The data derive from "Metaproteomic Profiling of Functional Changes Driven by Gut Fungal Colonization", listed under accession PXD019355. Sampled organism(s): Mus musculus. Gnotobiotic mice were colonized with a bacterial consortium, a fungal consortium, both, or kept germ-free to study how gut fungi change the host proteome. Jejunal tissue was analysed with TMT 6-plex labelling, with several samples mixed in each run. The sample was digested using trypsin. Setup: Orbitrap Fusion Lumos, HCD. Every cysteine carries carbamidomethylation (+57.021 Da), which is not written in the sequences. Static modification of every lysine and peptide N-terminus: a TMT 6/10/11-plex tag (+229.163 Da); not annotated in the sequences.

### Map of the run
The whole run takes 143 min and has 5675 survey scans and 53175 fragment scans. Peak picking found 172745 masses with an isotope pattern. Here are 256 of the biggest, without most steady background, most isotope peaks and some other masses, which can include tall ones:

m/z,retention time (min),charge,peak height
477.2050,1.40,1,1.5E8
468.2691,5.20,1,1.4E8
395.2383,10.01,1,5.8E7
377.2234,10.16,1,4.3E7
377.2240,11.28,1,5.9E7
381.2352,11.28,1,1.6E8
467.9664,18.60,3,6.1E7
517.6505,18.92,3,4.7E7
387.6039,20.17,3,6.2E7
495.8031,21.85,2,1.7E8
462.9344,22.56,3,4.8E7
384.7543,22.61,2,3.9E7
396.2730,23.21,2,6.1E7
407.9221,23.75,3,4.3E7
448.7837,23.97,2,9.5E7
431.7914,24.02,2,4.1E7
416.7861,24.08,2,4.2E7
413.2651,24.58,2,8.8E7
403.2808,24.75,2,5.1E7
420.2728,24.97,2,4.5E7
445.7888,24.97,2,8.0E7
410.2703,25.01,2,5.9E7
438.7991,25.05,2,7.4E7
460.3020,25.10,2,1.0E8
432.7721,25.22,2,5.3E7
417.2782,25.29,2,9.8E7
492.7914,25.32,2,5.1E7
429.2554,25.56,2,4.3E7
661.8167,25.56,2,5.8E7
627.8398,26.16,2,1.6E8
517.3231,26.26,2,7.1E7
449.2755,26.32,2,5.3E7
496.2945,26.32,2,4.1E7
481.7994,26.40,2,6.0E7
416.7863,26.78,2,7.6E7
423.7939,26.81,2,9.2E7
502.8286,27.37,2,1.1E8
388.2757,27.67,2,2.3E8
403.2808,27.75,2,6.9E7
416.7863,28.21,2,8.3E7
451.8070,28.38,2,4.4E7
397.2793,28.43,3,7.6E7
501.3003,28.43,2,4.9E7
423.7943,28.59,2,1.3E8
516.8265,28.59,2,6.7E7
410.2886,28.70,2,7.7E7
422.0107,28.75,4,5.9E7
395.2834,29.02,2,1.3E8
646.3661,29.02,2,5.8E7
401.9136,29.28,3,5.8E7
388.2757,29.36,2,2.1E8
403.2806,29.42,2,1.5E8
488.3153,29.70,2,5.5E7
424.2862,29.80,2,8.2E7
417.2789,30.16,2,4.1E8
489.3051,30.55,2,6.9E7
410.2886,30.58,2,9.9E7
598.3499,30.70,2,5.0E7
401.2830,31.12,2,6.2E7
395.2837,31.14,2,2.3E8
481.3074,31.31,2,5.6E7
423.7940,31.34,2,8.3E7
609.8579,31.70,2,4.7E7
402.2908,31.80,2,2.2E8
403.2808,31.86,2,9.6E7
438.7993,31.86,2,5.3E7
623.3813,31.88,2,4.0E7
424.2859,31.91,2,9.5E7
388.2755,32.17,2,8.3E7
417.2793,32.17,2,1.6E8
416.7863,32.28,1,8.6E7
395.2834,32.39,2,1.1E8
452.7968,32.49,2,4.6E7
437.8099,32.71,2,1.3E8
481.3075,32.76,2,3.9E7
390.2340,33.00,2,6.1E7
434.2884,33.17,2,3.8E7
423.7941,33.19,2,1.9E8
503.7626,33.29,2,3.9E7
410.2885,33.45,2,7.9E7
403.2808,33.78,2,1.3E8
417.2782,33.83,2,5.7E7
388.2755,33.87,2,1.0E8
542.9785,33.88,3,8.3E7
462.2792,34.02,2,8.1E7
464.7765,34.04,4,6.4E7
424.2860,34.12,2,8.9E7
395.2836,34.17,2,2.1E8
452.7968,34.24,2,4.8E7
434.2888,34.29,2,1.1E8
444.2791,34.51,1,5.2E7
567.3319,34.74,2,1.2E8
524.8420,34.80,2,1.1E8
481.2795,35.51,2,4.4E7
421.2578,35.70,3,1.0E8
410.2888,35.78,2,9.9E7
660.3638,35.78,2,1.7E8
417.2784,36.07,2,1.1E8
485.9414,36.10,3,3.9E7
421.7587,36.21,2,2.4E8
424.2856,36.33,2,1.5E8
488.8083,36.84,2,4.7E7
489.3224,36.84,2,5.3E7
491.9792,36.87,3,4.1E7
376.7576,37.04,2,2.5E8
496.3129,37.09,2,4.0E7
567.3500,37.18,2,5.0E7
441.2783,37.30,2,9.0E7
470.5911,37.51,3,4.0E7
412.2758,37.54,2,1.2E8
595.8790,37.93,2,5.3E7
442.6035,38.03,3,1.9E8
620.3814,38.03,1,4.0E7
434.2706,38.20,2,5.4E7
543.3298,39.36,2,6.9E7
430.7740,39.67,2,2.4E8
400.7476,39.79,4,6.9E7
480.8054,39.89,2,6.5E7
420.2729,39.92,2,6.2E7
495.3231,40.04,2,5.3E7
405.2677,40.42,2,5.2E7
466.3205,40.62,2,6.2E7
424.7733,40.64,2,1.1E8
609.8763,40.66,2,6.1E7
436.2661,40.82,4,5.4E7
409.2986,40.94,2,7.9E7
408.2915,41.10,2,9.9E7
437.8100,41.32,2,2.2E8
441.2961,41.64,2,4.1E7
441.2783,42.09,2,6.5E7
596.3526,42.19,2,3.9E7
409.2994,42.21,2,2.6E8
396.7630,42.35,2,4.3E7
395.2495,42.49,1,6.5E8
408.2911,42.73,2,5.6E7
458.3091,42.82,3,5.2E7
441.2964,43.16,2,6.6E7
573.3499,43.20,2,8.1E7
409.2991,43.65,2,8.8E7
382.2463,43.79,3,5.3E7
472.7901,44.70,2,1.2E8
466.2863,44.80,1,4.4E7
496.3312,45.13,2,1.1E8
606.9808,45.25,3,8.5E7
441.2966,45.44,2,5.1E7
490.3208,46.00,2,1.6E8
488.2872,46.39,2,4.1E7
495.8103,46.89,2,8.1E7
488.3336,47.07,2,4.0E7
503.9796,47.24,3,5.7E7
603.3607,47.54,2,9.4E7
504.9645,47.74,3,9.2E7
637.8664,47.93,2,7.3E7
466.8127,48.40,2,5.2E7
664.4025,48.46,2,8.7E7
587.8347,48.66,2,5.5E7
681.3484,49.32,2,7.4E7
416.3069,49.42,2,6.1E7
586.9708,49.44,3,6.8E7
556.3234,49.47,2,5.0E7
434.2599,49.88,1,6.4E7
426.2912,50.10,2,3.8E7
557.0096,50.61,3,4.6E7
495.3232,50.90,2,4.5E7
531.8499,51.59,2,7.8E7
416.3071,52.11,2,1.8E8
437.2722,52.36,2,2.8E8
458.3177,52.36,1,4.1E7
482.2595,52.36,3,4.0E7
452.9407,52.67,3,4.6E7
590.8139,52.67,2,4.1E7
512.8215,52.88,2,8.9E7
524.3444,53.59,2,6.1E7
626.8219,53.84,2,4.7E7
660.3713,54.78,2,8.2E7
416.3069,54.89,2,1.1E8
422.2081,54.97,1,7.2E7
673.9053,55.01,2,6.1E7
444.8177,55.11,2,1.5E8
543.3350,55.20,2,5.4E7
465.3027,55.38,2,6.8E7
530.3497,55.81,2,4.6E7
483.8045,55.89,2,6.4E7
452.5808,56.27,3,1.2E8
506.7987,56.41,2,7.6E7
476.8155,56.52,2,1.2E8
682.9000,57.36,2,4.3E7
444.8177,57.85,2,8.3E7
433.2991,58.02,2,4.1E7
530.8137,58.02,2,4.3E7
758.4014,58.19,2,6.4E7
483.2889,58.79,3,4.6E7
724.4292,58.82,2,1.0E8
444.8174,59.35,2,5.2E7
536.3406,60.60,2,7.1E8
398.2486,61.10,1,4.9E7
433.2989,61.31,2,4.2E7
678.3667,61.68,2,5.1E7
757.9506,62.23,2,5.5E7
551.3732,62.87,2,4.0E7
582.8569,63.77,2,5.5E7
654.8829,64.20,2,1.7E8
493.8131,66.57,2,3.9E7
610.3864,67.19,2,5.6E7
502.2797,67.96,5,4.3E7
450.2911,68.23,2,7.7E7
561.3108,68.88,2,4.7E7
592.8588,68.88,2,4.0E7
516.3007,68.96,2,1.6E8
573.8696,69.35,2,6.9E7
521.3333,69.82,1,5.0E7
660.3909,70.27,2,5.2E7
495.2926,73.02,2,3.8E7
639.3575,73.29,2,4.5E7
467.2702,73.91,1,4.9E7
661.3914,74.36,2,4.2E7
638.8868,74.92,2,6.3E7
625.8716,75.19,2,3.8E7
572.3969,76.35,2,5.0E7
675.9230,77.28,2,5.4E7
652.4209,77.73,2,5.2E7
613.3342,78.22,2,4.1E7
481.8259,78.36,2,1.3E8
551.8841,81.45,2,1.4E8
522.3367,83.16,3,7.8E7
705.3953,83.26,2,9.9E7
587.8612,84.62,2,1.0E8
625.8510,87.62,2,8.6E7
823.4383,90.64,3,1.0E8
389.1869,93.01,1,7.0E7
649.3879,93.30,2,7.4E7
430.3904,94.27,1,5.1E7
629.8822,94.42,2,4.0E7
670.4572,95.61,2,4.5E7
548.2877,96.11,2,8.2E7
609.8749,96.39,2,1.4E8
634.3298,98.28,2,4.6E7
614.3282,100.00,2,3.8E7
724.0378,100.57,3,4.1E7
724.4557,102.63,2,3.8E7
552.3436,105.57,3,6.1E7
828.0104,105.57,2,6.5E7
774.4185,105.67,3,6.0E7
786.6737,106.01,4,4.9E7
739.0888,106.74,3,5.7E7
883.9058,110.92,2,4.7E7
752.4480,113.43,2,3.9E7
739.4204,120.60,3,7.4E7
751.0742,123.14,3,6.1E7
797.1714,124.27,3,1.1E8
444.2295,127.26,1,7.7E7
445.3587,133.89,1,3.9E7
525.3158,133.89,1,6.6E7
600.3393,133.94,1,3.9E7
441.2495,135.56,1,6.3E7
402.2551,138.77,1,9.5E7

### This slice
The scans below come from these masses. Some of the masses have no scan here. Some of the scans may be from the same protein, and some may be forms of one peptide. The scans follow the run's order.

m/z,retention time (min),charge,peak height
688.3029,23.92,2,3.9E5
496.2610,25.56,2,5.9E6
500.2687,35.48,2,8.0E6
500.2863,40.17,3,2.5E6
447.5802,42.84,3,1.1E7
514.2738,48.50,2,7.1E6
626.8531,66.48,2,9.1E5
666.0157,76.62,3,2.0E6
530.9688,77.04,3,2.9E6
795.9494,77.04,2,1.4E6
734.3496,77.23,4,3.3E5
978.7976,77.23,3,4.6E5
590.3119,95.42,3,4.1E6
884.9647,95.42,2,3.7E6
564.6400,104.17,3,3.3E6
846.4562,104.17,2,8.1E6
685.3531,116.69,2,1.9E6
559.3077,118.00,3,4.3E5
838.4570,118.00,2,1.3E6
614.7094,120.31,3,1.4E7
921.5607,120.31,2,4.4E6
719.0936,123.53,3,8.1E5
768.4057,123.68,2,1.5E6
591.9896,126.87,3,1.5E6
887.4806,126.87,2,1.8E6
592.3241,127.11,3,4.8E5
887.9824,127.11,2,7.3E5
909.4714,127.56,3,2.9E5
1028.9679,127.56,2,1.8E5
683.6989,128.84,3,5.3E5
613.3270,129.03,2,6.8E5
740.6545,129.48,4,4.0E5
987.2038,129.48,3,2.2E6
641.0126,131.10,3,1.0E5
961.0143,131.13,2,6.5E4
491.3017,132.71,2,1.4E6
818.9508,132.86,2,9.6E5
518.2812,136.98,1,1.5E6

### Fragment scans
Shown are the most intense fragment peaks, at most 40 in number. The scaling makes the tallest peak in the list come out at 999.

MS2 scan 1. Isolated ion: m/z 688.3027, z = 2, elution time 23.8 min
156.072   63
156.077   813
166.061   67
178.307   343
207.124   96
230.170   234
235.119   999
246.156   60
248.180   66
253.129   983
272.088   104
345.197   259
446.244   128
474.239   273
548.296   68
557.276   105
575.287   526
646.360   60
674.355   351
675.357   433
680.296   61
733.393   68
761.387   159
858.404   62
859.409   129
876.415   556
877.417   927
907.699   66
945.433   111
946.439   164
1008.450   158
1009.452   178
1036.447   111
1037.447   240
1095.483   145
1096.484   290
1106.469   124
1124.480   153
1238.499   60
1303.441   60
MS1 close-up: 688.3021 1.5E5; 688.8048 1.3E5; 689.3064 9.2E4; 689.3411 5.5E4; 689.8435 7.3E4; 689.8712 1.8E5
Matches:
#1 DETVSDCSPH (very high, 99%)
Labelled peaks: 156.077 [y1], 253.129 [y2], 345.197 [b1], 474.239 [b2], 575.287 [b3], 674.355 [b4], 761.387 [b5], 876.415 [b6], 1036.447 [b7], 235.119 [y2-H2O], 557.276 [b3-H2O], 858.404 [b6-H2O], 446.244 [a2], 646.360 [a4], 733.393 [a5], 1008.450 [a7], 230.170 [cleaved tag], 1009.452 [a7 isotope]

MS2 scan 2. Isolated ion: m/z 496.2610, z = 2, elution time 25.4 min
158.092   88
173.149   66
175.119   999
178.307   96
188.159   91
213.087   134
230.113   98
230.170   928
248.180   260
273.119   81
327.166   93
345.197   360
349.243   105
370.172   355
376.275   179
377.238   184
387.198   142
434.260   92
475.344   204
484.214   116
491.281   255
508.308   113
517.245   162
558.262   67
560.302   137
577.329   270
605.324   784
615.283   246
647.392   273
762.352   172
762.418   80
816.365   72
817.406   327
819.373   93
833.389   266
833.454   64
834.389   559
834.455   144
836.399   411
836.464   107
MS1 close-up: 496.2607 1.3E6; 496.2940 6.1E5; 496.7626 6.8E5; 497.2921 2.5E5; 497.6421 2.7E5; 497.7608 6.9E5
Matches:
#1 FGGNPDR (very high, 98%)
Labelled peaks: 175.119 [y1], 387.198 [y3], 558.262 [y5], 615.283 [y6], 377.238 [b1], 434.260 [b2], 491.281 [b3], 605.324 [b4], 817.406 [b6], 158.092 [y1-NH3], 273.119 [y2-NH3], 370.172 [y3-NH3], 484.214 [y4-NH3], 349.243 [a1], 577.329 [a4], 213.087 [internal-PD], 230.170 [cleaved tag]

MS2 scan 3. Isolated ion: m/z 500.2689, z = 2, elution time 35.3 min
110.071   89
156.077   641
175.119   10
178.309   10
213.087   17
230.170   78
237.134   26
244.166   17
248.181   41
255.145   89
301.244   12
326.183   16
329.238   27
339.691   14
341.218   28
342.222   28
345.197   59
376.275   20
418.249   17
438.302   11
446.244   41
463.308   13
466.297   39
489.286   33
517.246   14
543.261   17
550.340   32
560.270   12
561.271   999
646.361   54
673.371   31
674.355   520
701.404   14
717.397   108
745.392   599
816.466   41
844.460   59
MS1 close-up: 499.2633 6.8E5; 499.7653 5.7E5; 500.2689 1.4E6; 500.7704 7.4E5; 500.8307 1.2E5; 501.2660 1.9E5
Matches:
#1 DTDIAVH (very high, 99%)
Labelled peaks: 156.077 [y1], 255.145 [y2], 326.183 [y3], 345.197 [b1], 446.244 [b2], 561.271 [b3], 674.355 [b4], 745.392 [b5], 844.460 [b6], 237.134 [y2-H2O], 543.261 [b3-H2O], 418.249 [a2], 646.361 [a4], 717.397 [a5], 816.466 [a6], 110.071 [immonium H], 230.170 [cleaved tag]

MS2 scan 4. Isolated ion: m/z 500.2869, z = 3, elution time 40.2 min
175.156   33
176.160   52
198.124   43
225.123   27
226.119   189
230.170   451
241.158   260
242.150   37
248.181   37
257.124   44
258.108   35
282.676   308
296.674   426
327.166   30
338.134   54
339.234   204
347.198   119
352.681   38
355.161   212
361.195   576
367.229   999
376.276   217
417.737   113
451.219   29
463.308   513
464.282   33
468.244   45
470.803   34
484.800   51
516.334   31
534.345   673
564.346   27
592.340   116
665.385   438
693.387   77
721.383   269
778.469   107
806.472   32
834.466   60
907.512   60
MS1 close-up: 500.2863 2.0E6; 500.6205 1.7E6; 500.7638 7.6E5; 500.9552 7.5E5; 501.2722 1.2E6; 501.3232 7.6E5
Matches:
#1 HPQELMASK (very high, 99%)
Labelled peaks: 376.276 [y1], 463.308 [y2], 534.345 [y3], 665.385 [y4], 778.469 [y5], 907.512 [y6], 367.229 [b1], 464.282 [b2], 592.340 [b3], 296.674 [b3(2+)], 721.383 [b4], 361.195 [b4(2+)], 834.466 [b5], 417.737 [b5(2+)], 516.334 [y3-H2O], 352.681 [b4-NH3(2+)], 339.234 [a1], 564.346 [a3], 693.387 [a4], 806.472 [a5], 198.124 [internal-PQ-CO], 226.119 [internal-PQ], 258.108 [internal-QE], 355.161 [internal-PQE], 468.244 [internal-PQEL], 230.170 [cleaved tag]

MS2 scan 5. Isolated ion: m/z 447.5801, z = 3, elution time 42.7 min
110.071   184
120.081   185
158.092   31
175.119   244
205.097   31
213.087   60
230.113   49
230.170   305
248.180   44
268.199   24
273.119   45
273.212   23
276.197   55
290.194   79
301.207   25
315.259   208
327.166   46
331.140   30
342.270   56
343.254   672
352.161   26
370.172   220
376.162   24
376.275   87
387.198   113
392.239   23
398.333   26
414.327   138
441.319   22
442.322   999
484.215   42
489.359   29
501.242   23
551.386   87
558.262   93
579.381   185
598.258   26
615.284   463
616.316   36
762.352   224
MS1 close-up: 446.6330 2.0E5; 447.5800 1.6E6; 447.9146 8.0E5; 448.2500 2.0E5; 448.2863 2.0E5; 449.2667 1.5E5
Against scan 2, this peptide measures about 349.21 Da heavier. Recurring here: that scan's y1, y3, y5 and y6.
Matches:
#1 IVHFGGNPDR (very high, 99%)
Labelled peaks: 175.119 [y1], 387.198 [y3], 501.242 [y4], 558.262 [y5], 615.284 [y6], 762.352 [y7], 343.254 [b1], 442.322 [b2], 579.381 [b3], 290.194 [b3(2+)], 392.239 [b5(2+)], 158.092 [y1-NH3], 273.119 [y2-NH3], 370.172 [y3-NH3], 484.215 [y4-NH3], 598.258 [y6-NH3], 315.259 [a1], 414.327 [a2], 551.386 [a3], 205.097 [internal-FG], 213.087 [internal-PD], 376.162 [internal-FGGN], 110.071 [immonium H], 120.081 [immonium F], 230.170 [cleaved tag]

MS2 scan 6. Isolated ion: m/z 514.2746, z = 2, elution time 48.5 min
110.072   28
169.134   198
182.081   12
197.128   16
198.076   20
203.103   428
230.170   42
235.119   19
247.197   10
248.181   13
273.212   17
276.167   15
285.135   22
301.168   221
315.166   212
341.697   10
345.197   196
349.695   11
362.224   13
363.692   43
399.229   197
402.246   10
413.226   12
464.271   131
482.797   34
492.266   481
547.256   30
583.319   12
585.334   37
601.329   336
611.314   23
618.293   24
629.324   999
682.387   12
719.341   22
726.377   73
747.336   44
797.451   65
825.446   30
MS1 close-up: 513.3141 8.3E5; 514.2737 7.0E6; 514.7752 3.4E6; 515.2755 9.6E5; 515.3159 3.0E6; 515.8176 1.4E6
Matches:
#1 DFHPVPS (high, 95%)
Labelled peaks: 203.103 [y2], 345.197 [b1], 492.266 [b2], 629.324 [b3], 726.377 [b4], 363.692 [b4(2+)], 825.446 [b5], 413.226 [b5(2+)], 611.314 [b3-H2O], 464.271 [a2], 601.329 [a3], 797.451 [a5], 169.134 [internal-PV-CO], 197.128 [internal-PV], 235.119 [internal-HP], 285.135 [internal-FH], 110.072 [immonium H], 230.170 [cleaved tag]

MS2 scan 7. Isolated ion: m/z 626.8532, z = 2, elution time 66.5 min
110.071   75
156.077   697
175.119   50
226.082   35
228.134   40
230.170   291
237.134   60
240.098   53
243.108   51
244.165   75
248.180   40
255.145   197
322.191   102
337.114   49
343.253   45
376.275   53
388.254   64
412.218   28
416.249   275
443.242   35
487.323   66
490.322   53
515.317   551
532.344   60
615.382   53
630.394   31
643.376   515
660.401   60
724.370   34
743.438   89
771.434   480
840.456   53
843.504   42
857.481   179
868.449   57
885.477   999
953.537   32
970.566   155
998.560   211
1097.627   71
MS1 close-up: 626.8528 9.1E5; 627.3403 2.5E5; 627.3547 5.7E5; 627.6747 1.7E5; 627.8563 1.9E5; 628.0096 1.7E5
Matches:
#1 WVQQNIVH (very high, 99%)
Labelled peaks: 156.077 [y1], 255.145 [y2], 416.249 [b1], 515.317 [b2], 643.376 [b3], 771.434 [b4], 885.477 [b5], 998.560 [b6], 1097.627 [b7], 237.134 [y2-H2O], 868.449 [b5-NH3], 388.254 [a1], 487.323 [a2], 615.382 [a3], 743.438 [a4], 857.481 [a5], 970.566 [a6], 228.134 [internal-VQ], 243.108 [internal-QN], 110.071 [immonium H], 230.170 [cleaved tag]

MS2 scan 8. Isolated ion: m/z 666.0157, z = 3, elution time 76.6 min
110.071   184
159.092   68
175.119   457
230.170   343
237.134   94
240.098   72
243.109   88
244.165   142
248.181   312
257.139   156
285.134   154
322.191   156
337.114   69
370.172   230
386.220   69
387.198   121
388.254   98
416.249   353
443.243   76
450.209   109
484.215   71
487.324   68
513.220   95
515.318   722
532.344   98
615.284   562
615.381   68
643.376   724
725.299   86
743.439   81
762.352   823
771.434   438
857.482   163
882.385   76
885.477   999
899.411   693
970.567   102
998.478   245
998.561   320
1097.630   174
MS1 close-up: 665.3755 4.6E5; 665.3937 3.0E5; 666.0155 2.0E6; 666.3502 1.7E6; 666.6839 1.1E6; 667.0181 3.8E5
Compared with scan 5, the neutral mass is about 655.31 Da heavier. The peaks in common include that scan's y1, y3, y6 and y7. Moved by the same mass: that scan's b1 to 998.561 (b6 here), b2 to 1097.630 (b7 here).
Matches:
#1 WVQQNIVHFGGNPDR (very high, 99%)
Labelled peaks: 175.119 [y1], 387.198 [y3], 615.284 [y6], 762.352 [y7], 899.411 [y8], 450.209 [y8(2+)], 998.478 [y9], 416.249 [b1], 515.318 [b2], 643.376 [b3], 771.434 [b4], 885.477 [b5], 998.561 [b6], 1097.630 [b7], 370.172 [y3-NH3], 484.215 [y4-NH3], 882.385 [y8-NH3], 388.254 [a1], 487.324 [a2], 615.381 [a3], 743.439 [a4], 857.482 [a5], 970.567 [a6], 237.134 [internal-VH], 243.109 [internal-QN], 257.139 [internal-HF-CO], 285.134 [internal-HF], 110.071 [immonium H], 159.092 [immonium W], 230.170 [cleaved tag]

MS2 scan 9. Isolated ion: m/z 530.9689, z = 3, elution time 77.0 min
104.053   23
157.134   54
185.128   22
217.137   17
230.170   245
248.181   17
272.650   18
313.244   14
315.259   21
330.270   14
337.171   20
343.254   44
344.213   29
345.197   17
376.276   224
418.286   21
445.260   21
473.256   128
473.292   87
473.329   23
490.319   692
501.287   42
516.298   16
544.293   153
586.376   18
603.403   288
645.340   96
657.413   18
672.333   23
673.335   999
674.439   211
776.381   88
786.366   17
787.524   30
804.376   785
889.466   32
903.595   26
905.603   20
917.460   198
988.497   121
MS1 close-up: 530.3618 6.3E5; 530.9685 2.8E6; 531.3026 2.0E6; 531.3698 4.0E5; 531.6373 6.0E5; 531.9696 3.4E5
Matches:
#1 NEAEMLAINK (very high, 99%)
Labelled peaks: 376.276 [y1], 490.319 [y2], 603.403 [y3], 674.439 [y4], 787.524 [y5], 344.213 [b1], 473.256 [b2], 544.293 [b3], 673.335 [b4], 804.376 [b5], 917.460 [b6], 988.497 [b7], 473.292 [y2-NH3], 586.376 [y3-NH3], 657.413 [y4-NH3], 786.366 [b5-H2O], 445.260 [a2], 516.298 [a3], 645.340 [a4], 776.381 [a5], 889.466 [a6], 157.134 [internal-LA-CO], 185.128 [internal-LA], 104.053 [immonium M], 230.170 [cleaved tag]

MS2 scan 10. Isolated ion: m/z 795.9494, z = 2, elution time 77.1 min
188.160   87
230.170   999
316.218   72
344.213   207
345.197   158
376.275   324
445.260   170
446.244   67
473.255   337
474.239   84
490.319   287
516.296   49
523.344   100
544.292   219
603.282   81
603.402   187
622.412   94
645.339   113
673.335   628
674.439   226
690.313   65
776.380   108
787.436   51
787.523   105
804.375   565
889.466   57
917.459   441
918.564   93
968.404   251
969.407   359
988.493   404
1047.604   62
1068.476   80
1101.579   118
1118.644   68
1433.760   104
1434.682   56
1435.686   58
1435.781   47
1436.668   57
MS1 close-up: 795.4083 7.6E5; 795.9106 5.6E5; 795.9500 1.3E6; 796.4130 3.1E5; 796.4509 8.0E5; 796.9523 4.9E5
The same neutral mass as scan 9, in a different charge state and at about the same time. Recurring here: scan 9's b5, b6, b7, y1, y2, y3, y4 and y5.
Matches:
#1 NEAEMLAINK (very high, 99%)
Labelled peaks: 376.275 [y1], 490.319 [y2], 603.402 [y3], 674.439 [y4], 787.523 [y5], 918.564 [y6], 1047.604 [y7], 1118.644 [y8], 344.213 [b1], 473.255 [b2], 544.292 [b3], 673.335 [b4], 804.375 [b5], 917.459 [b6], 988.493 [b7], 1101.579 [b8], 316.218 [a1], 445.260 [a2], 516.296 [a3], 645.339 [a4], 776.380 [a5], 889.466 [a6], 787.436 [precursor-NH3(2+)], 230.170 [cleaved tag]

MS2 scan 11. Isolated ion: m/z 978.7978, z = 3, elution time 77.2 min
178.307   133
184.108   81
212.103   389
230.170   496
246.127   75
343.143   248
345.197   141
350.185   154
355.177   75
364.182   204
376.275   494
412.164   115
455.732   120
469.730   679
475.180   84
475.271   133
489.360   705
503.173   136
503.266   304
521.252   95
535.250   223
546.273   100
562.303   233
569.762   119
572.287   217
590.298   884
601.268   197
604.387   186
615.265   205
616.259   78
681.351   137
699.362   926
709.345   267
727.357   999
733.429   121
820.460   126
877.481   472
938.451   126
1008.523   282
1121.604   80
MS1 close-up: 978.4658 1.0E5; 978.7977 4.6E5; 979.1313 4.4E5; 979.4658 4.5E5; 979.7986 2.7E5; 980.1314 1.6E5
Matches:
#1 DGTSHPNMCLQNDNLMGSEDLK (very high, 99%)
Labelled peaks: 376.275 [y1], 489.360 [y2], 604.387 [y3], 733.429 [y4], 820.460 [y5], 877.481 [y6], 1008.523 [y7], 1121.604 [y8], 345.197 [b1], 503.266 [b3], 590.298 [b4], 727.357 [b5], 364.182 [b5(2+)], 938.451 [b7], 469.730 [b7(2+)], 535.250 [b8(2+)], 615.265 [b9(2+)], 572.287 [b4-H2O], 709.345 [b5-H2O], 355.177 [b5-H2O(2+)], 475.271 [a3], 562.303 [a4], 699.362 [a5], 184.108 [internal-PN-CO], 212.103 [internal-PN], 343.143 [internal-PNM], 503.173 [internal-PNMC], 616.259 [internal-PNMCL], 230.170 [cleaved tag]

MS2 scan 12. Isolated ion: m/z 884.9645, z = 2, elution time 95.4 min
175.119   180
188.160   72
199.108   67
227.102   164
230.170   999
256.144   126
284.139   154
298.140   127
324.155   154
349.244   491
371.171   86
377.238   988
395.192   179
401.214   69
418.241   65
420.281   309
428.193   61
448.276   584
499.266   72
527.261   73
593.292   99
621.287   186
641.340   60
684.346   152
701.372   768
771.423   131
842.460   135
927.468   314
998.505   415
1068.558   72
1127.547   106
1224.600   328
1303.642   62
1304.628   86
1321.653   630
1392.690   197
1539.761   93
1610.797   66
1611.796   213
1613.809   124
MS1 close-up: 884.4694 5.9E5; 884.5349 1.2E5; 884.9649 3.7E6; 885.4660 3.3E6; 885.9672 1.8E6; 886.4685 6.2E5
Matches:
#1 FAPPEAPEPWSGVR (very high, 99%)
Labelled peaks: 175.119 [y1], 418.241 [y4], 701.372 [y6], 927.468 [y8], 998.505 [y9], 1127.547 [y10], 1224.600 [y11], 1321.653 [y12], 1392.690 [y13], 377.238 [b1], 448.276 [b2], 771.423 [b5], 842.460 [b6], 1068.558 [b8], 401.214 [y4-NH3], 684.346 [y6-NH3], 1303.642 [y12-H2O], 1304.628 [y12-NH3], 349.244 [a1], 420.281 [a2], 199.108 [internal-PE-CO], 227.102 [internal-PE], 256.144 [internal-PW-CO], 284.139 [internal-PW], 298.140 [internal-PEA], 324.155 [internal-PPE], 371.171 [internal-PWS], 395.192 [internal-APPE], 428.193 [internal-PWSG], 527.261 [internal-PWSGV], 621.287 [internal-PPEAPE], 230.170 [cleaved tag]

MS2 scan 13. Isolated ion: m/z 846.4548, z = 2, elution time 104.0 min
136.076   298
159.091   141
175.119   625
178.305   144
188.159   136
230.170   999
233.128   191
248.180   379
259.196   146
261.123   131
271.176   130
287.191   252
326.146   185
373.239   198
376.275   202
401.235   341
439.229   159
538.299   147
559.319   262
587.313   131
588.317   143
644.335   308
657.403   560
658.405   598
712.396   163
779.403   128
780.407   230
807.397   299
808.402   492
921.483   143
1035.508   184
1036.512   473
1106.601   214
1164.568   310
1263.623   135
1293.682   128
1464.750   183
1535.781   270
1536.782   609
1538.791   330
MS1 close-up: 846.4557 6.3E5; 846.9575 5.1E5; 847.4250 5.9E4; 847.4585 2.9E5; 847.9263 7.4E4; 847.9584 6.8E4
Matches:
#1 GNWGYLDQVAALR (very high, 99%)
Labelled peaks: 175.119 [y1], 657.403 [y6], 287.191 [b1], 401.235 [b2], 587.313 [b3], 644.335 [b4], 807.397 [b5], 1035.508 [b7], 271.176 [y2-NH3], 259.196 [a1], 373.239 [a2], 559.319 [a3], 779.403 [a5], 136.076 [immonium Y], 159.091 [immonium W], 230.170 [cleaved tag]

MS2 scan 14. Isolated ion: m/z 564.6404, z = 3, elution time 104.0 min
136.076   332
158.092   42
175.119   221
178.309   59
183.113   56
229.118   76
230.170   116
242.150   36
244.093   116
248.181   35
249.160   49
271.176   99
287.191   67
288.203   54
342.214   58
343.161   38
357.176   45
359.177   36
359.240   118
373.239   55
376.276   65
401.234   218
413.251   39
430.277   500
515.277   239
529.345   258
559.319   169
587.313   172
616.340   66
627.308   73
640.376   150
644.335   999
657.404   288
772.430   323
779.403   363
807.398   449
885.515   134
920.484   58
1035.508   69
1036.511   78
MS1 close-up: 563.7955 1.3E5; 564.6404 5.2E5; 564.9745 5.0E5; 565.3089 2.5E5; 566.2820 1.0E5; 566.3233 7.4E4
The same neutral mass as scan 13, in a different charge state and at about the same time. The peaks in common include scan 13's b1, b2, b3, b4, b5, b7, y1 and y6.
Matches:
#1 GNWGYLDQVAALR (very high, 99%)
Labelled peaks: 175.119 [y1], 288.203 [y2], 359.240 [y3], 430.277 [y4], 529.345 [y5], 657.404 [y6], 772.430 [y7], 885.515 [y8], 287.191 [b1], 401.234 [b2], 587.313 [b3], 644.335 [b4], 807.398 [b5], 920.484 [b6], 1035.508 [b7], 158.092 [y1-NH3], 271.176 [y2-NH3], 342.214 [y3-NH3], 413.251 [y4-NH3], 640.376 [y6-NH3], 627.308 [b4-NH3], 373.239 [a2], 559.319 [a3], 616.340 [a4], 779.403 [a5], 229.118 [internal-LD], 242.150 [internal-VAA], 244.093 [internal-DQ], 343.161 [internal-DQV], 357.176 [internal-LDQ], 136.076 [immonium Y], 230.170 [cleaved tag], 1036.511 [b7 isotope]

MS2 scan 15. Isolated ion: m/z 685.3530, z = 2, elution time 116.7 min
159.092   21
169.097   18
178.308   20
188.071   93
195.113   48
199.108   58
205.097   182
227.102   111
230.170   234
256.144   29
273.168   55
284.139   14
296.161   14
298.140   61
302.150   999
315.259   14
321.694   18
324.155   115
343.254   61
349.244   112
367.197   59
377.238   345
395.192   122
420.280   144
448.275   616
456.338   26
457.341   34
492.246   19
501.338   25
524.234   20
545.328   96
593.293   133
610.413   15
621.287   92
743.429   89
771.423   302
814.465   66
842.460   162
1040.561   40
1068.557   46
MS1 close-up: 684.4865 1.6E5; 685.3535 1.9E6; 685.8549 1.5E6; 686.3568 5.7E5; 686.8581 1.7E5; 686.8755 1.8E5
Against scan 12, the neutral mass is about 399.22 Da lighter. Recurring here: scan 12's b1, b2, b5, b6 and b8. Shifted by that mass: that scan's y6 to 302.150 (y2 here).
Matches:
#1 FAPPEAPEPW (very high, 99%)
Labelled peaks: 205.097 [y1], 302.150 [y2], 377.238 [b1], 448.275 [b2], 545.328 [b3], 771.423 [b5], 842.460 [b6], 1068.557 [b8], 284.139 [y2-H2O], 349.244 [a1], 420.280 [a2], 743.429 [a5], 814.465 [a6], 1040.561 [a8], 169.097 [internal-AP], 195.113 [internal-PP], 199.108 [internal-PE-CO], 227.102 [internal-PE], 298.140 [internal-PEA], 324.155 [internal-PPE], 395.192 [internal-APPE], 492.246 [internal-PPEAP], 524.234 [internal-PEAPE], 621.287 [internal-PPEAPE], 159.092 [immonium W], 230.170 [cleaved tag]

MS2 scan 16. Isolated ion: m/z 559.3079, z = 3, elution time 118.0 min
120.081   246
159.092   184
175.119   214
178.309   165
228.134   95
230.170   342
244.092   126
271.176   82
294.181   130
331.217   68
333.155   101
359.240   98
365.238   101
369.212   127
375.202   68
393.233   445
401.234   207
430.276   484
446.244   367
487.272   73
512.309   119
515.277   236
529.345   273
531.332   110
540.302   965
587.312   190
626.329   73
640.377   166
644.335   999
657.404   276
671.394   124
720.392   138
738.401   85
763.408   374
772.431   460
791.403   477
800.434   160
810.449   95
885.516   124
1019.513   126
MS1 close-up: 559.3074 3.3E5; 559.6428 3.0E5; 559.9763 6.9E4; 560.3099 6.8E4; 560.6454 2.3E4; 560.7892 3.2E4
Matches:
#1 GNWGFLDQVAALR (very high, 99%)
Labelled peaks: 175.119 [y1], 359.240 [y3], 430.276 [y4], 529.345 [y5], 657.404 [y6], 772.431 [y7], 885.516 [y8], 401.234 [b2], 587.312 [b3], 644.335 [b4], 791.403 [b5], 1019.513 [b7], 271.176 [y2-NH3], 640.377 [y6-NH3], 626.329 [b4-H2O], 763.408 [a5], 228.134 [internal-QV], 244.092 [internal-DQ], 120.081 [immonium F], 159.092 [immonium W], 230.170 [cleaved tag]

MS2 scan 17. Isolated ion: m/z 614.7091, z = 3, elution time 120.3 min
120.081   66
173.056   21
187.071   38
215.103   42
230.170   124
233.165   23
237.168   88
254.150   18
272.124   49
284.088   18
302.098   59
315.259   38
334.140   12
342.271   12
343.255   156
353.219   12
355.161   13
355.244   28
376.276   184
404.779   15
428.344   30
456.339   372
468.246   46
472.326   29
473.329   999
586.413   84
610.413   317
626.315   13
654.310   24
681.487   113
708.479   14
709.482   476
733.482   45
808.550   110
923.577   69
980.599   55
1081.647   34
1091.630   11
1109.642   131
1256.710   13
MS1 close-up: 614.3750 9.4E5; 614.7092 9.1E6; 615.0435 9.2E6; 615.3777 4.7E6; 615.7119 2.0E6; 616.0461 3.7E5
Matches:
#1 IIPGVVDGEFLPK (very high, 99%)
Labelled peaks: 376.276 [y1], 473.329 [y2], 237.168 [y2(2+)], 586.413 [y3], 733.482 [y4], 343.255 [b1], 456.339 [b2], 610.413 [b4], 709.482 [b5], 808.550 [b6], 923.577 [b7], 980.599 [b8], 1109.642 [b9], 1256.710 [b10], 1091.630 [b9-H2O], 315.259 [a1], 428.344 [a2], 681.487 [a5], 1081.647 [a9], 173.056 [internal-DG], 187.071 [internal-GE], 215.103 [internal-VD], 254.150 [internal-PGV], 272.124 [internal-VDG], 284.088 [internal-DGE-H2O], 302.098 [internal-DGE], 334.140 [internal-GEF], 353.219 [internal-PGVV], 468.246 [internal-PGVVD], 120.081 [immonium F], 230.170 [cleaved tag]

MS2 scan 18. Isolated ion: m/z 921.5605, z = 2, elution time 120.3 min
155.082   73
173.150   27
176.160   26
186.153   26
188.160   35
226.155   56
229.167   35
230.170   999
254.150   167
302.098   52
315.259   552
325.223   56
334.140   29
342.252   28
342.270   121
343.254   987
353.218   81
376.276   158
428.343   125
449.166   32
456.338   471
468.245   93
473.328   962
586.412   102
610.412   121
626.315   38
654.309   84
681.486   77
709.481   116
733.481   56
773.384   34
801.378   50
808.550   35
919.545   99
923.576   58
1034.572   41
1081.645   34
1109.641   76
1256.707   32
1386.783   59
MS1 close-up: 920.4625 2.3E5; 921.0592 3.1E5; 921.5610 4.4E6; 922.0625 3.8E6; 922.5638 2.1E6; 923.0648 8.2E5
The same neutral mass as scan 17, in a different charge state and at about the same time. The peaks in common include scan 17's b6, b7, b9, b10, y1, y2, y3 and y4.
Matches:
#1 IIPGVVDGEFLPK (very high, 99%)
Labelled peaks: 376.276 [y1], 473.328 [y2], 586.412 [y3], 733.481 [y4], 919.545 [y6], 1034.572 [y7], 1386.783 [y11], 343.254 [b1], 456.338 [b2], 610.412 [b4], 709.481 [b5], 808.550 [b6], 923.576 [b7], 1109.641 [b9], 1256.707 [b10], 315.259 [a1], 428.343 [a2], 681.486 [a5], 1081.645 [a9], 155.082 [internal-PG], 254.150 [internal-PGV], 302.098 [internal-DGE], 334.140 [internal-GEF], 353.218 [internal-PGVV], 449.166 [internal-DGEF], 468.245 [internal-PGVVD], 230.170 [cleaved tag]

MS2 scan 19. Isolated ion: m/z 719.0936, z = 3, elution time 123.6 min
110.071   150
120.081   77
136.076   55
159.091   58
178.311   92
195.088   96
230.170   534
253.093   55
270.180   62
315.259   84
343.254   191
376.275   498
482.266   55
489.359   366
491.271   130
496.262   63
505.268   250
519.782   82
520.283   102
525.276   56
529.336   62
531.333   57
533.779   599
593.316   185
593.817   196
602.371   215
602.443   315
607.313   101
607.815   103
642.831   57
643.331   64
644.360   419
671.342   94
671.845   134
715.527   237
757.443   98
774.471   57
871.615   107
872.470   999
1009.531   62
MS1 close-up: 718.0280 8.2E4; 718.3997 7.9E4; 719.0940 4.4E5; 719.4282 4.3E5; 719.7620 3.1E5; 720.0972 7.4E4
Matches:
#1 LWDLDHGFAGVILIK (very high, 99%)
Labelled peaks: 376.275 [y1], 489.359 [y2], 602.443 [y3], 715.527 [y4], 871.615 [y6], 343.254 [b1], 529.336 [b2], 644.360 [b3], 757.443 [b4], 872.470 [b5], 1009.531 [b6], 505.268 [b6(2+)], 533.779 [b7(2+)], 607.313 [b8(2+)], 642.831 [b9(2+)], 671.342 [b10(2+)], 496.262 [b6-H2O(2+)], 315.259 [a1], 195.088 [internal-HG], 253.093 [internal-DH], 270.180 [internal-GVI], 110.071 [immonium H], 120.081 [immonium F], 159.091 [immonium W], 230.170 [cleaved tag], 607.815 [b8(2+) isotope], 643.331 [b9(2+) isotope], 671.845 [b10(2+) isotope]

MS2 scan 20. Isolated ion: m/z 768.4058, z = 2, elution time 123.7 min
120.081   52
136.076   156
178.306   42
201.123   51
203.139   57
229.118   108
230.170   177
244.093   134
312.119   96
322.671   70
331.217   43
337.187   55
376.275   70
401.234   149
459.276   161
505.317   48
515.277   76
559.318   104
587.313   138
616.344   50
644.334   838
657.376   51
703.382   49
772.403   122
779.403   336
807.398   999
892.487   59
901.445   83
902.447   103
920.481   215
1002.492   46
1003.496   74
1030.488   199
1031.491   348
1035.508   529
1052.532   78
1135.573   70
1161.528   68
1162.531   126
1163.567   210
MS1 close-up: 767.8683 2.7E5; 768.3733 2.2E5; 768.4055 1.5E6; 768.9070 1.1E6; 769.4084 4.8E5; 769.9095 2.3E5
Against scan 13, this peptide measures about 156.10 Da lighter. Recurring here: scan 13's b2, b3, b4, b5 and b7.
Matches:
#1 GNWGYLDQVAAL (very high, 99%)
Labelled peaks: 203.139 [y2], 1135.573 [y10], 401.234 [b2], 587.313 [b3], 644.334 [b4], 807.398 [b5], 920.481 [b6], 1035.508 [b7], 1163.567 [b8], 559.318 [a3], 779.403 [a5], 892.487 [a6], 201.123 [internal-LD-CO], 229.118 [internal-LD], 244.093 [internal-DQ], 136.076 [immonium Y], 230.170 [cleaved tag]

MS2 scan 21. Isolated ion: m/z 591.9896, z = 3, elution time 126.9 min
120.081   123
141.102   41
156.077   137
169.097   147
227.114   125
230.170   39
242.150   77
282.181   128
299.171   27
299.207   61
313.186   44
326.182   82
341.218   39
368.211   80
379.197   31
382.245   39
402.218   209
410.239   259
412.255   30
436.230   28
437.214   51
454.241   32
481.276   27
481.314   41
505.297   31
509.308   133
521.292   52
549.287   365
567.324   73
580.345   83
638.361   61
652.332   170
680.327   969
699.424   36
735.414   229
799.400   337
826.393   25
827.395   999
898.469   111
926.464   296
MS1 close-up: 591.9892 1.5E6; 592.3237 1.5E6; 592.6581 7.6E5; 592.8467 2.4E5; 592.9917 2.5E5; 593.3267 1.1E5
Matches:
#1 GDFMFVIPALQVAH (very high, 99%)
Labelled peaks: 156.077 [y1], 227.114 [y2], 326.182 [y3], 454.241 [y4], 567.324 [y5], 638.361 [y6], 735.414 [y7], 368.211 [y7(2+)], 402.218 [b2], 549.287 [b3], 680.327 [b4], 827.395 [b5], 926.464 [b6], 436.230 [y4-H2O], 437.214 [y4-NH3], 521.292 [a3], 652.332 [a4], 799.400 [a5], 898.469 [a6], 141.102 [internal-PA-CO], 169.097 [internal-PA], 242.150 [internal-LQ], 282.181 [internal-IPA], 299.171 [internal-QVA], 313.186 [internal-ALQ], 341.218 [internal-LQV], 410.239 [internal-PALQ], 412.255 [internal-ALQV], 509.308 [internal-PALQV], 580.345 [internal-PALQVA], 120.081 [immonium F], 230.170 [cleaved tag]

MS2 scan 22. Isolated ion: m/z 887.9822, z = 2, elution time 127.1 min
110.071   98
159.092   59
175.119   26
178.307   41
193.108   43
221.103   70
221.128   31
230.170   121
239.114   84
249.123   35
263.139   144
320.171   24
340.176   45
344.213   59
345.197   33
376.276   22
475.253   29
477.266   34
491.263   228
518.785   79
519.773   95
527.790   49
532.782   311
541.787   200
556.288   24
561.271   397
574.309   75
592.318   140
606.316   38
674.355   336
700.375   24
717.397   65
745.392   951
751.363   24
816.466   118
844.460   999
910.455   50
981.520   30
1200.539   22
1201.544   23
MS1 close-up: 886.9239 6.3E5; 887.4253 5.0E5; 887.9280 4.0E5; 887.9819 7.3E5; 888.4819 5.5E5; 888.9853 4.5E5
Relative to scan 3, this peptide measures about 775.43 Da heavier. Recurring here: that scan's b1, b3, b4, b5 and b6.
Matches:
#1 DTDIAVHTFLGIPF (very high, 99%)
Labelled peaks: 263.139 [y2], 345.197 [b1], 561.271 [b3], 674.355 [b4], 745.392 [b5], 844.460 [b6], 981.520 [b7], 491.263 [b7(2+)], 541.787 [b8(2+)], 700.375 [b11(2+)], 532.782 [b8-H2O(2+)], 606.316 [b9-H2O(2+)], 717.397 [a5], 816.466 [a6], 221.103 [internal-HT-H2O], 221.128 [internal-TF-CO], 239.114 [internal-HT], 249.123 [internal-TF], 110.071 [immonium H], 230.170 [cleaved tag]

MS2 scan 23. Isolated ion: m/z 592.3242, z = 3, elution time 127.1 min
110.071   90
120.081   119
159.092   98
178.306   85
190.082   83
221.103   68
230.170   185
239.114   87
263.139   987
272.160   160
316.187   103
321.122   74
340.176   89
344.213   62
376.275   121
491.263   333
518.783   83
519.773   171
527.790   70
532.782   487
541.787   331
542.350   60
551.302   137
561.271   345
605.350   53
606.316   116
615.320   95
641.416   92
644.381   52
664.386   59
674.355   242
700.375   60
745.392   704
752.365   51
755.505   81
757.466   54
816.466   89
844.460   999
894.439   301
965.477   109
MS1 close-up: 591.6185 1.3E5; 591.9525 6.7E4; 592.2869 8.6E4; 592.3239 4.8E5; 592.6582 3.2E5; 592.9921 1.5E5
Same neutral mass as scan 22, in a different charge state and at about the same time. The peaks in common include that scan's b3, b4, b5, b6, b7(2+), b8(2+), b11(2+) and y2.
Matches:
#1 DTDIAVHTFLGIPF (very high, 99%)
Labelled peaks: 263.139 [y2], 551.302 [y10(2+)], 561.271 [b3], 674.355 [b4], 745.392 [b5], 844.460 [b6], 491.263 [b7(2+)], 541.787 [b8(2+)], 615.320 [b9(2+)], 700.375 [b11(2+)], 532.782 [b8-H2O(2+)], 606.316 [b9-H2O(2+)], 816.466 [a6], 221.103 [internal-HT-H2O], 239.114 [internal-HT], 110.071 [immonium H], 120.081 [immonium F], 230.170 [cleaved tag]

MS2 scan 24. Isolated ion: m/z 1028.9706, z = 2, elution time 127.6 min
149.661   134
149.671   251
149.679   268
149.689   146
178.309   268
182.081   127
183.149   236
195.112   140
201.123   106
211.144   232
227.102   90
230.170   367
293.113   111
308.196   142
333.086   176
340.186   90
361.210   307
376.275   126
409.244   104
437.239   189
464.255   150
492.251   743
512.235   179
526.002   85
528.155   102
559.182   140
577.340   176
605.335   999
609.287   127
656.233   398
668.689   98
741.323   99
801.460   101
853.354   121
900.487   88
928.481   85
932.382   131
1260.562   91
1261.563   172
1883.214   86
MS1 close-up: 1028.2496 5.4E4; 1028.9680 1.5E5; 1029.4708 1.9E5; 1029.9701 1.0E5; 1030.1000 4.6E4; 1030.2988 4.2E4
Matches:
#1 MMLPPECGDLLMEEY (moderate, 80%)
Labelled peaks: 182.081 [y1], 361.210 [b1], 492.251 [b2], 605.335 [b3], 928.481 [b6], 1260.562 [b9], 293.113 [y2-H2O], 464.255 [a2], 577.340 [a3], 900.487 [a6], 308.196 [internal-LPP], 333.086 [internal-CGD], 437.239 [internal-LPPE], 559.182 [internal-PECGD], 656.233 [internal-PPECGD], 230.170 [cleaved tag]

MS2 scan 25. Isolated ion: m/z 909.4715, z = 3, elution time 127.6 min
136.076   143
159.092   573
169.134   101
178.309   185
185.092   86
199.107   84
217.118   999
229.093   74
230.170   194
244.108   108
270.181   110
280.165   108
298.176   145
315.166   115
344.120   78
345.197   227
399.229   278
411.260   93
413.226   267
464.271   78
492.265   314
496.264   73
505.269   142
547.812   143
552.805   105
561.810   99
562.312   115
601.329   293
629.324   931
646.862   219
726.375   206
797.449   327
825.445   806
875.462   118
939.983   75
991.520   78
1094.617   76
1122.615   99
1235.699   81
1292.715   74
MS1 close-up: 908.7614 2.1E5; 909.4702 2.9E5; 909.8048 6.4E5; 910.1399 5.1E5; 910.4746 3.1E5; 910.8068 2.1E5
Relative to scan 6, this peptide measures about 1698.86 Da heavier. Recurring here: that scan's b1, b2, b3, b4, b5 and b5(2+).
Matches:
#1 DFHPVPSIIGINNDEYGWILPT (high, 90%)
Labelled peaks: 217.118 [y2], 345.197 [b1], 492.265 [b2], 629.324 [b3], 315.166 [b3(2+)], 726.375 [b4], 825.445 [b5], 413.226 [b5(2+)], 505.269 [b7(2+)], 1122.615 [b8], 561.810 [b8(2+)], 1235.699 [b9], 1292.715 [b10], 646.862 [b10(2+)], 199.107 [y2-H2O], 991.520 [b7-H2O], 496.264 [b7-H2O(2+)], 552.805 [b8-H2O(2+)], 464.271 [a2], 601.329 [a3], 797.449 [a5], 1094.617 [a8], 185.092 [internal-PS], 229.093 [internal-NN], 244.108 [internal-GW], 280.165 [internal-PSI-H2O], 298.176 [internal-PSI], 344.120 [internal-NND], 411.260 [internal-PSII], 136.076 [immonium Y], 159.092 [immonium W], 230.170 [cleaved tag], 562.312 [b8(2+) isotope]

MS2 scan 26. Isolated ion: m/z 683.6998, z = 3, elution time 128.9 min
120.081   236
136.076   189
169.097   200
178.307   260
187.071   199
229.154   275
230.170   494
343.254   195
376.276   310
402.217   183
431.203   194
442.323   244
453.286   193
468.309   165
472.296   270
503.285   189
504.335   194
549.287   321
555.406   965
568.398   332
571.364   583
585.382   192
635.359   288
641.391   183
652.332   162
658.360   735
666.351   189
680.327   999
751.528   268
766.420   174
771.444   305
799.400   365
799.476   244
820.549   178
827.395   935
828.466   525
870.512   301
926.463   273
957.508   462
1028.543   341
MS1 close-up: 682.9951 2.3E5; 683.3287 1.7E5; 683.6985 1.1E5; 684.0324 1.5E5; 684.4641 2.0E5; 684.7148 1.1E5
Compared with scan 21, this peptide measures about 275.13 Da heavier. Recurring here: scan 21's b2, b3, b4, b5 and b6. Moved by the same mass: scan 21's y1 to 431.203 (y3 here).
Matches:
#1 GDFMFVIPALQVAHFQ (low, 60%)
Labelled peaks: 431.203 [y3], 402.217 [b2], 549.287 [b3], 680.327 [b4], 827.395 [b5], 926.463 [b6], 652.332 [a4], 799.400 [a5], 120.081 [immonium F], 230.170 [cleaved tag]

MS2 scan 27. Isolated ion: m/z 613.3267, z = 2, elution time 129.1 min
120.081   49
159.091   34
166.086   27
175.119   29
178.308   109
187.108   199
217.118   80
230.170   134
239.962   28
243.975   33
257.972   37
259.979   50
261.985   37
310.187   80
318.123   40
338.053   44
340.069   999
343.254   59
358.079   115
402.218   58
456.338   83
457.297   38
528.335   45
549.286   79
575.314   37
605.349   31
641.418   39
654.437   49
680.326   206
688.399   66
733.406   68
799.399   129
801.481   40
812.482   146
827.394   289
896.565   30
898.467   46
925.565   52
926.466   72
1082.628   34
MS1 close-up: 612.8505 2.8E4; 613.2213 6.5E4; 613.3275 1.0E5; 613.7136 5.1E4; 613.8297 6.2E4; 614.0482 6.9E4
Compared with scan 21, the neutral mass is about 548.31 Da lighter. Shared peaks include scan 21's b2, b3, b4, b5 and b6. Moved by the same mass: that scan's y7 to 187.108 (y2 here).
Matches:
#1 GDFMFVIPA (very high, 99%)
Labelled peaks: 187.108 [y2], 402.218 [b2], 549.286 [b3], 680.326 [b4], 827.394 [b5], 926.466 [b6], 799.399 [a5], 898.467 [a6], 120.081 [immonium F], 230.170 [cleaved tag]

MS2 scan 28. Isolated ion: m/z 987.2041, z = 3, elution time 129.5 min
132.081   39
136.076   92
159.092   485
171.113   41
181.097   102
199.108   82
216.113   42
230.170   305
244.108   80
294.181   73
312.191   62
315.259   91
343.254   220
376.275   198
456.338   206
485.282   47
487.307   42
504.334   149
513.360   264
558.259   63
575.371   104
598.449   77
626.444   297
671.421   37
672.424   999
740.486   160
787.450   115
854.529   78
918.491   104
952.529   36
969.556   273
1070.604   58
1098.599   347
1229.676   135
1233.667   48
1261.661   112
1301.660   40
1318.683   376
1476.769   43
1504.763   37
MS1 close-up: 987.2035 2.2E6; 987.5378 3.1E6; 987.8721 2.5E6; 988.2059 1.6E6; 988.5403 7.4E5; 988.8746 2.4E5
Matches:
#1 IIGINNDEYGWILPTIMDPAQK (very high, 99%)
Labelled peaks: 376.275 [y1], 504.334 [y2], 575.371 [y3], 672.424 [y4], 787.450 [y5], 918.491 [y6], 1229.676 [y9], 343.254 [b1], 456.338 [b2], 513.360 [b3], 626.444 [b4], 740.486 [b5], 854.529 [b6], 969.556 [b7], 1098.599 [b8], 1261.661 [b9], 1318.683 [b10], 1504.763 [b11], 487.307 [y2-NH3], 952.529 [b7-NH3], 1301.660 [b10-NH3], 315.259 [a1], 598.449 [a4], 1070.604 [a8], 1233.667 [a9], 1476.769 [a11], 171.113 [internal-IG], 181.097 [internal-PT-H2O], 199.108 [internal-PT], 216.113 [internal-GW-CO], 244.108 [internal-GW], 294.181 [internal-LPT-H2O], 312.191 [internal-LPT], 558.259 [internal-PTIMD], 136.076 [immonium Y], 159.092 [immonium W], 230.170 [cleaved tag]

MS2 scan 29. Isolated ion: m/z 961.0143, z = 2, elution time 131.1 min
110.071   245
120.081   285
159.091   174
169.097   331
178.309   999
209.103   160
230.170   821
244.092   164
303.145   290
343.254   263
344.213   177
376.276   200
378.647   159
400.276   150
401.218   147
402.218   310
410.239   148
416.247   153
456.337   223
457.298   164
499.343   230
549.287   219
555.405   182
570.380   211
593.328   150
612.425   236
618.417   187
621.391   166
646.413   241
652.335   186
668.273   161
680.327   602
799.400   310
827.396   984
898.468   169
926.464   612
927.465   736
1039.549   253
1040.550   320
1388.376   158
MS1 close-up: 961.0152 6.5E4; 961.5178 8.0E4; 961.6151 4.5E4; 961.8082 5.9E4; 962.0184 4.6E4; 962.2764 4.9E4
Compared with scan 21, this peptide measures about 147.07 Da heavier. The peaks in common include that scan's b2, b3, b4, b5 and b6. Shifted by that mass: scan 21's y1 to 303.145 (y2 here).
Matches:
#1 GDFMFVIPALQVAHF (very high, 99%)
Labelled peaks: 303.145 [y2], 402.218 [b2], 549.287 [b3], 680.327 [b4], 827.396 [b5], 926.464 [b6], 1039.549 [b7], 652.335 [a4], 799.400 [a5], 898.468 [a6], 410.239 [internal-PALQ], 110.071 [immonium H], 120.081 [immonium F], 230.170 [cleaved tag], 1040.550 [b7 isotope]

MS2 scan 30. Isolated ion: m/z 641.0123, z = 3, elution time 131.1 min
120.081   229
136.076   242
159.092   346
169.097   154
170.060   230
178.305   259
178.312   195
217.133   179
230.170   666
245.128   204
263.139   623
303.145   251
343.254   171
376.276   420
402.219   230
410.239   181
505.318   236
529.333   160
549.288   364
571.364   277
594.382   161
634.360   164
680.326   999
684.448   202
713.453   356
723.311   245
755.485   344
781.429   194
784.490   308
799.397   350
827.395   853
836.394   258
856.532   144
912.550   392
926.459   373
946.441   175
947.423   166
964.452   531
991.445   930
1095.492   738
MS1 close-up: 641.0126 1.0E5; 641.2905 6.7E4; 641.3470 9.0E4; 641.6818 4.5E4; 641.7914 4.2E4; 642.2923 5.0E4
Same neutral mass as scan 29, at another charge and at about the same time. Recurring here: scan 29's b2, b3, b4, b5, b6 and y2.
Matches:
#1 GDFMFVIPALQVAHF (moderate, 80%)
Labelled peaks: 303.145 [y2], 402.219 [b2], 549.288 [b3], 680.326 [b4], 827.395 [b5], 926.459 [b6], 799.397 [a5], 410.239 [internal-PALQ], 120.081 [immonium F], 230.170 [cleaved tag]

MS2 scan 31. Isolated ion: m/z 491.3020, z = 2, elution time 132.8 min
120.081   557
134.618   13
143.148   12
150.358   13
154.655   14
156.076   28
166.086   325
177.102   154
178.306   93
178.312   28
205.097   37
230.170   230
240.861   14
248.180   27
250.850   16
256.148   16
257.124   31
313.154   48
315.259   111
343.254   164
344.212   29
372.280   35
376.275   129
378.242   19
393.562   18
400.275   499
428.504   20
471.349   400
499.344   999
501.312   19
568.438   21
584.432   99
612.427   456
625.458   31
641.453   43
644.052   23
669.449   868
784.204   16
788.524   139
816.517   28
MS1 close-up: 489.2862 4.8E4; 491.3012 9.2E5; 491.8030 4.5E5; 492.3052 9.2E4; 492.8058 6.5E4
Matches:
#1 LGVLGFF (very high, 98%)
Labelled peaks: 166.086 [y1], 313.154 [y2], 343.254 [b1], 400.275 [b2], 499.344 [b3], 612.427 [b4], 669.449 [b5], 816.517 [b6], 315.259 [a1], 372.280 [a2], 471.349 [a3], 584.432 [a4], 641.453 [a5], 788.524 [a6], 177.102 [internal-GF-CO], 205.097 [internal-GF], 120.081 [immonium F], 230.170 [cleaved tag]

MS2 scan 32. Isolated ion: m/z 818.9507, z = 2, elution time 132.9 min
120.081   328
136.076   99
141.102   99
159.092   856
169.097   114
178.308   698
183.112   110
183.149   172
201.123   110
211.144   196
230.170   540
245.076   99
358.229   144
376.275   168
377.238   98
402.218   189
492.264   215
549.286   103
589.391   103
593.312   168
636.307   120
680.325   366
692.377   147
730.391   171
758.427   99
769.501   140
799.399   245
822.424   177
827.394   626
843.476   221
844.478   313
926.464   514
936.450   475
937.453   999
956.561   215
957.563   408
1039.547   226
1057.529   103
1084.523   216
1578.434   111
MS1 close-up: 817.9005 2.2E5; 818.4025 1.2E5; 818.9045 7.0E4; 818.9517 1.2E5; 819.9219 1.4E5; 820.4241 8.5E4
Against scan 21, this peptide measures about 137.06 Da lighter. Shared peaks include scan 21's b2, b3, b4, b5 and b6.
Matches:
#1 GDFMFVIPALQVA (very high, 99%)
Labelled peaks: 402.218 [b2], 549.286 [b3], 680.325 [b4], 827.394 [b5], 926.464 [b6], 1039.547 [b7], 799.399 [a5], 120.081 [immonium F], 230.170 [cleaved tag]

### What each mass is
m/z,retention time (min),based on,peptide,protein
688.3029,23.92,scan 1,DETVSDCSPH,Capzb
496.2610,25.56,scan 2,FGGNPDR,Ces2e (or a close relative)
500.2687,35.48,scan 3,DTDIAVH,Ces2e
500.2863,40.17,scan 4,HPQELMASK,Ces2e
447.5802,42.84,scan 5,IVHFGGNPDR,Ces2e
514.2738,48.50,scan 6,DFHPVPS,Ces2e (or a close relative)
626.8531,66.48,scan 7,WVQQNIVH,Ces2e
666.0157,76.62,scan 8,WVQQNIVHFGGNPDR,Ces2e
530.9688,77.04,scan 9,NEAEMLAINK,Ces2e
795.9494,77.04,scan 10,NEAEMLAINK,Ces2e
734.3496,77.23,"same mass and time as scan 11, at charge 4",DGTSHPNMCLQNDNLMGSEDLK,Ces2e
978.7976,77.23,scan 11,DGTSHPNMCLQNDNLMGSEDLK,Ces2e
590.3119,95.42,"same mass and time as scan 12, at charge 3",FAPPEAPEPWSGVR,Ces2e (or a close relative)
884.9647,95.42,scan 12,FAPPEAPEPWSGVR,Ces2e (or a close relative)
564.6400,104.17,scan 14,GNWGYLDQVAALR,Ces2e (or a close relative)
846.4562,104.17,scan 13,GNWGYLDQVAALR,Ces2e (or a close relative)
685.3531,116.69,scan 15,FAPPEAPEPW,Ces2e (or a close relative)
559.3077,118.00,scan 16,GNWGFLDQVAALR,a variant or close relative of Ces2e
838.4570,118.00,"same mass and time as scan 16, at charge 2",GNWGFLDQVAALR,a variant or close relative of Ces2e
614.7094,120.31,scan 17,IIPGVVDGEFLPK,Ces2e
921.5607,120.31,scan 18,IIPGVVDGEFLPK,Ces2e
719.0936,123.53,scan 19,LWDLDHGFAGVILIK,Capzb
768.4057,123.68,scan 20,GNWGYLDQVAAL,Ces2e (or a close relative)
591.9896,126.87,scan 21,GDFMFVIPALQVAH,Ces2e (or a close relative)
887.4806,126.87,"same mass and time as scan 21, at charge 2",GDFMFVIPALQVAH,Ces2e (or a close relative)
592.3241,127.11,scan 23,DTDIAVHTFLGIPF,Ces2e
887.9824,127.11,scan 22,DTDIAVHTFLGIPF,Ces2e
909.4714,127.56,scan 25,DFHPVPSIIGINNDEYGWILPT,Ces2e
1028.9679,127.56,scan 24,MMLPPECGDLLMEEY (uncertain),"Ces2e, if the peptide is right"
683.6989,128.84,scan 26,GDFMFVIPALQVAHFQ (uncertain),"Ces2e (or a close relative), if the peptide is right"
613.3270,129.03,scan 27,GDFMFVIPA,Ces2e (or a close relative)
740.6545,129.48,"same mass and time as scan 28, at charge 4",IIGINNDEYGWILPTIMDPAQK,Ces2e
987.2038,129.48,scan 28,IIGINNDEYGWILPTIMDPAQK,Ces2e
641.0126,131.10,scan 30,GDFMFVIPALQVAHF (uncertain),"Ces2e (or a close relative), if the peptide is right"
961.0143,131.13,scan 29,GDFMFVIPALQVAHF,Ces2e (or a close relative)
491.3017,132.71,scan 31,LGVLGFF,Ces2e (or a close relative)
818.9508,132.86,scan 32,GDFMFVIPALQVA,Ces2e (or a close relative)
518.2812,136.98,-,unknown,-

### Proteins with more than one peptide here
- Scans 1 and 19: 2 peptides of F-actin-capping protein subunit beta (Capzb, P47757). These scans cover residues 121-135 and 200-209 of its 277 residues.
- Scans 2, 3, 4, 5, 6, 7, 8, 9, 10, 11, 12, 13, 14, 15, 16, 17, 18, 20, 21, 22, 23, 25, 27, 28, 29, 31 and 32: 23 peptides of Pyrethroid hydrolase Ces2e (Ces2e, Q8BK48) or of its close relatives. Scans 24, 26 and 30 may belong here too.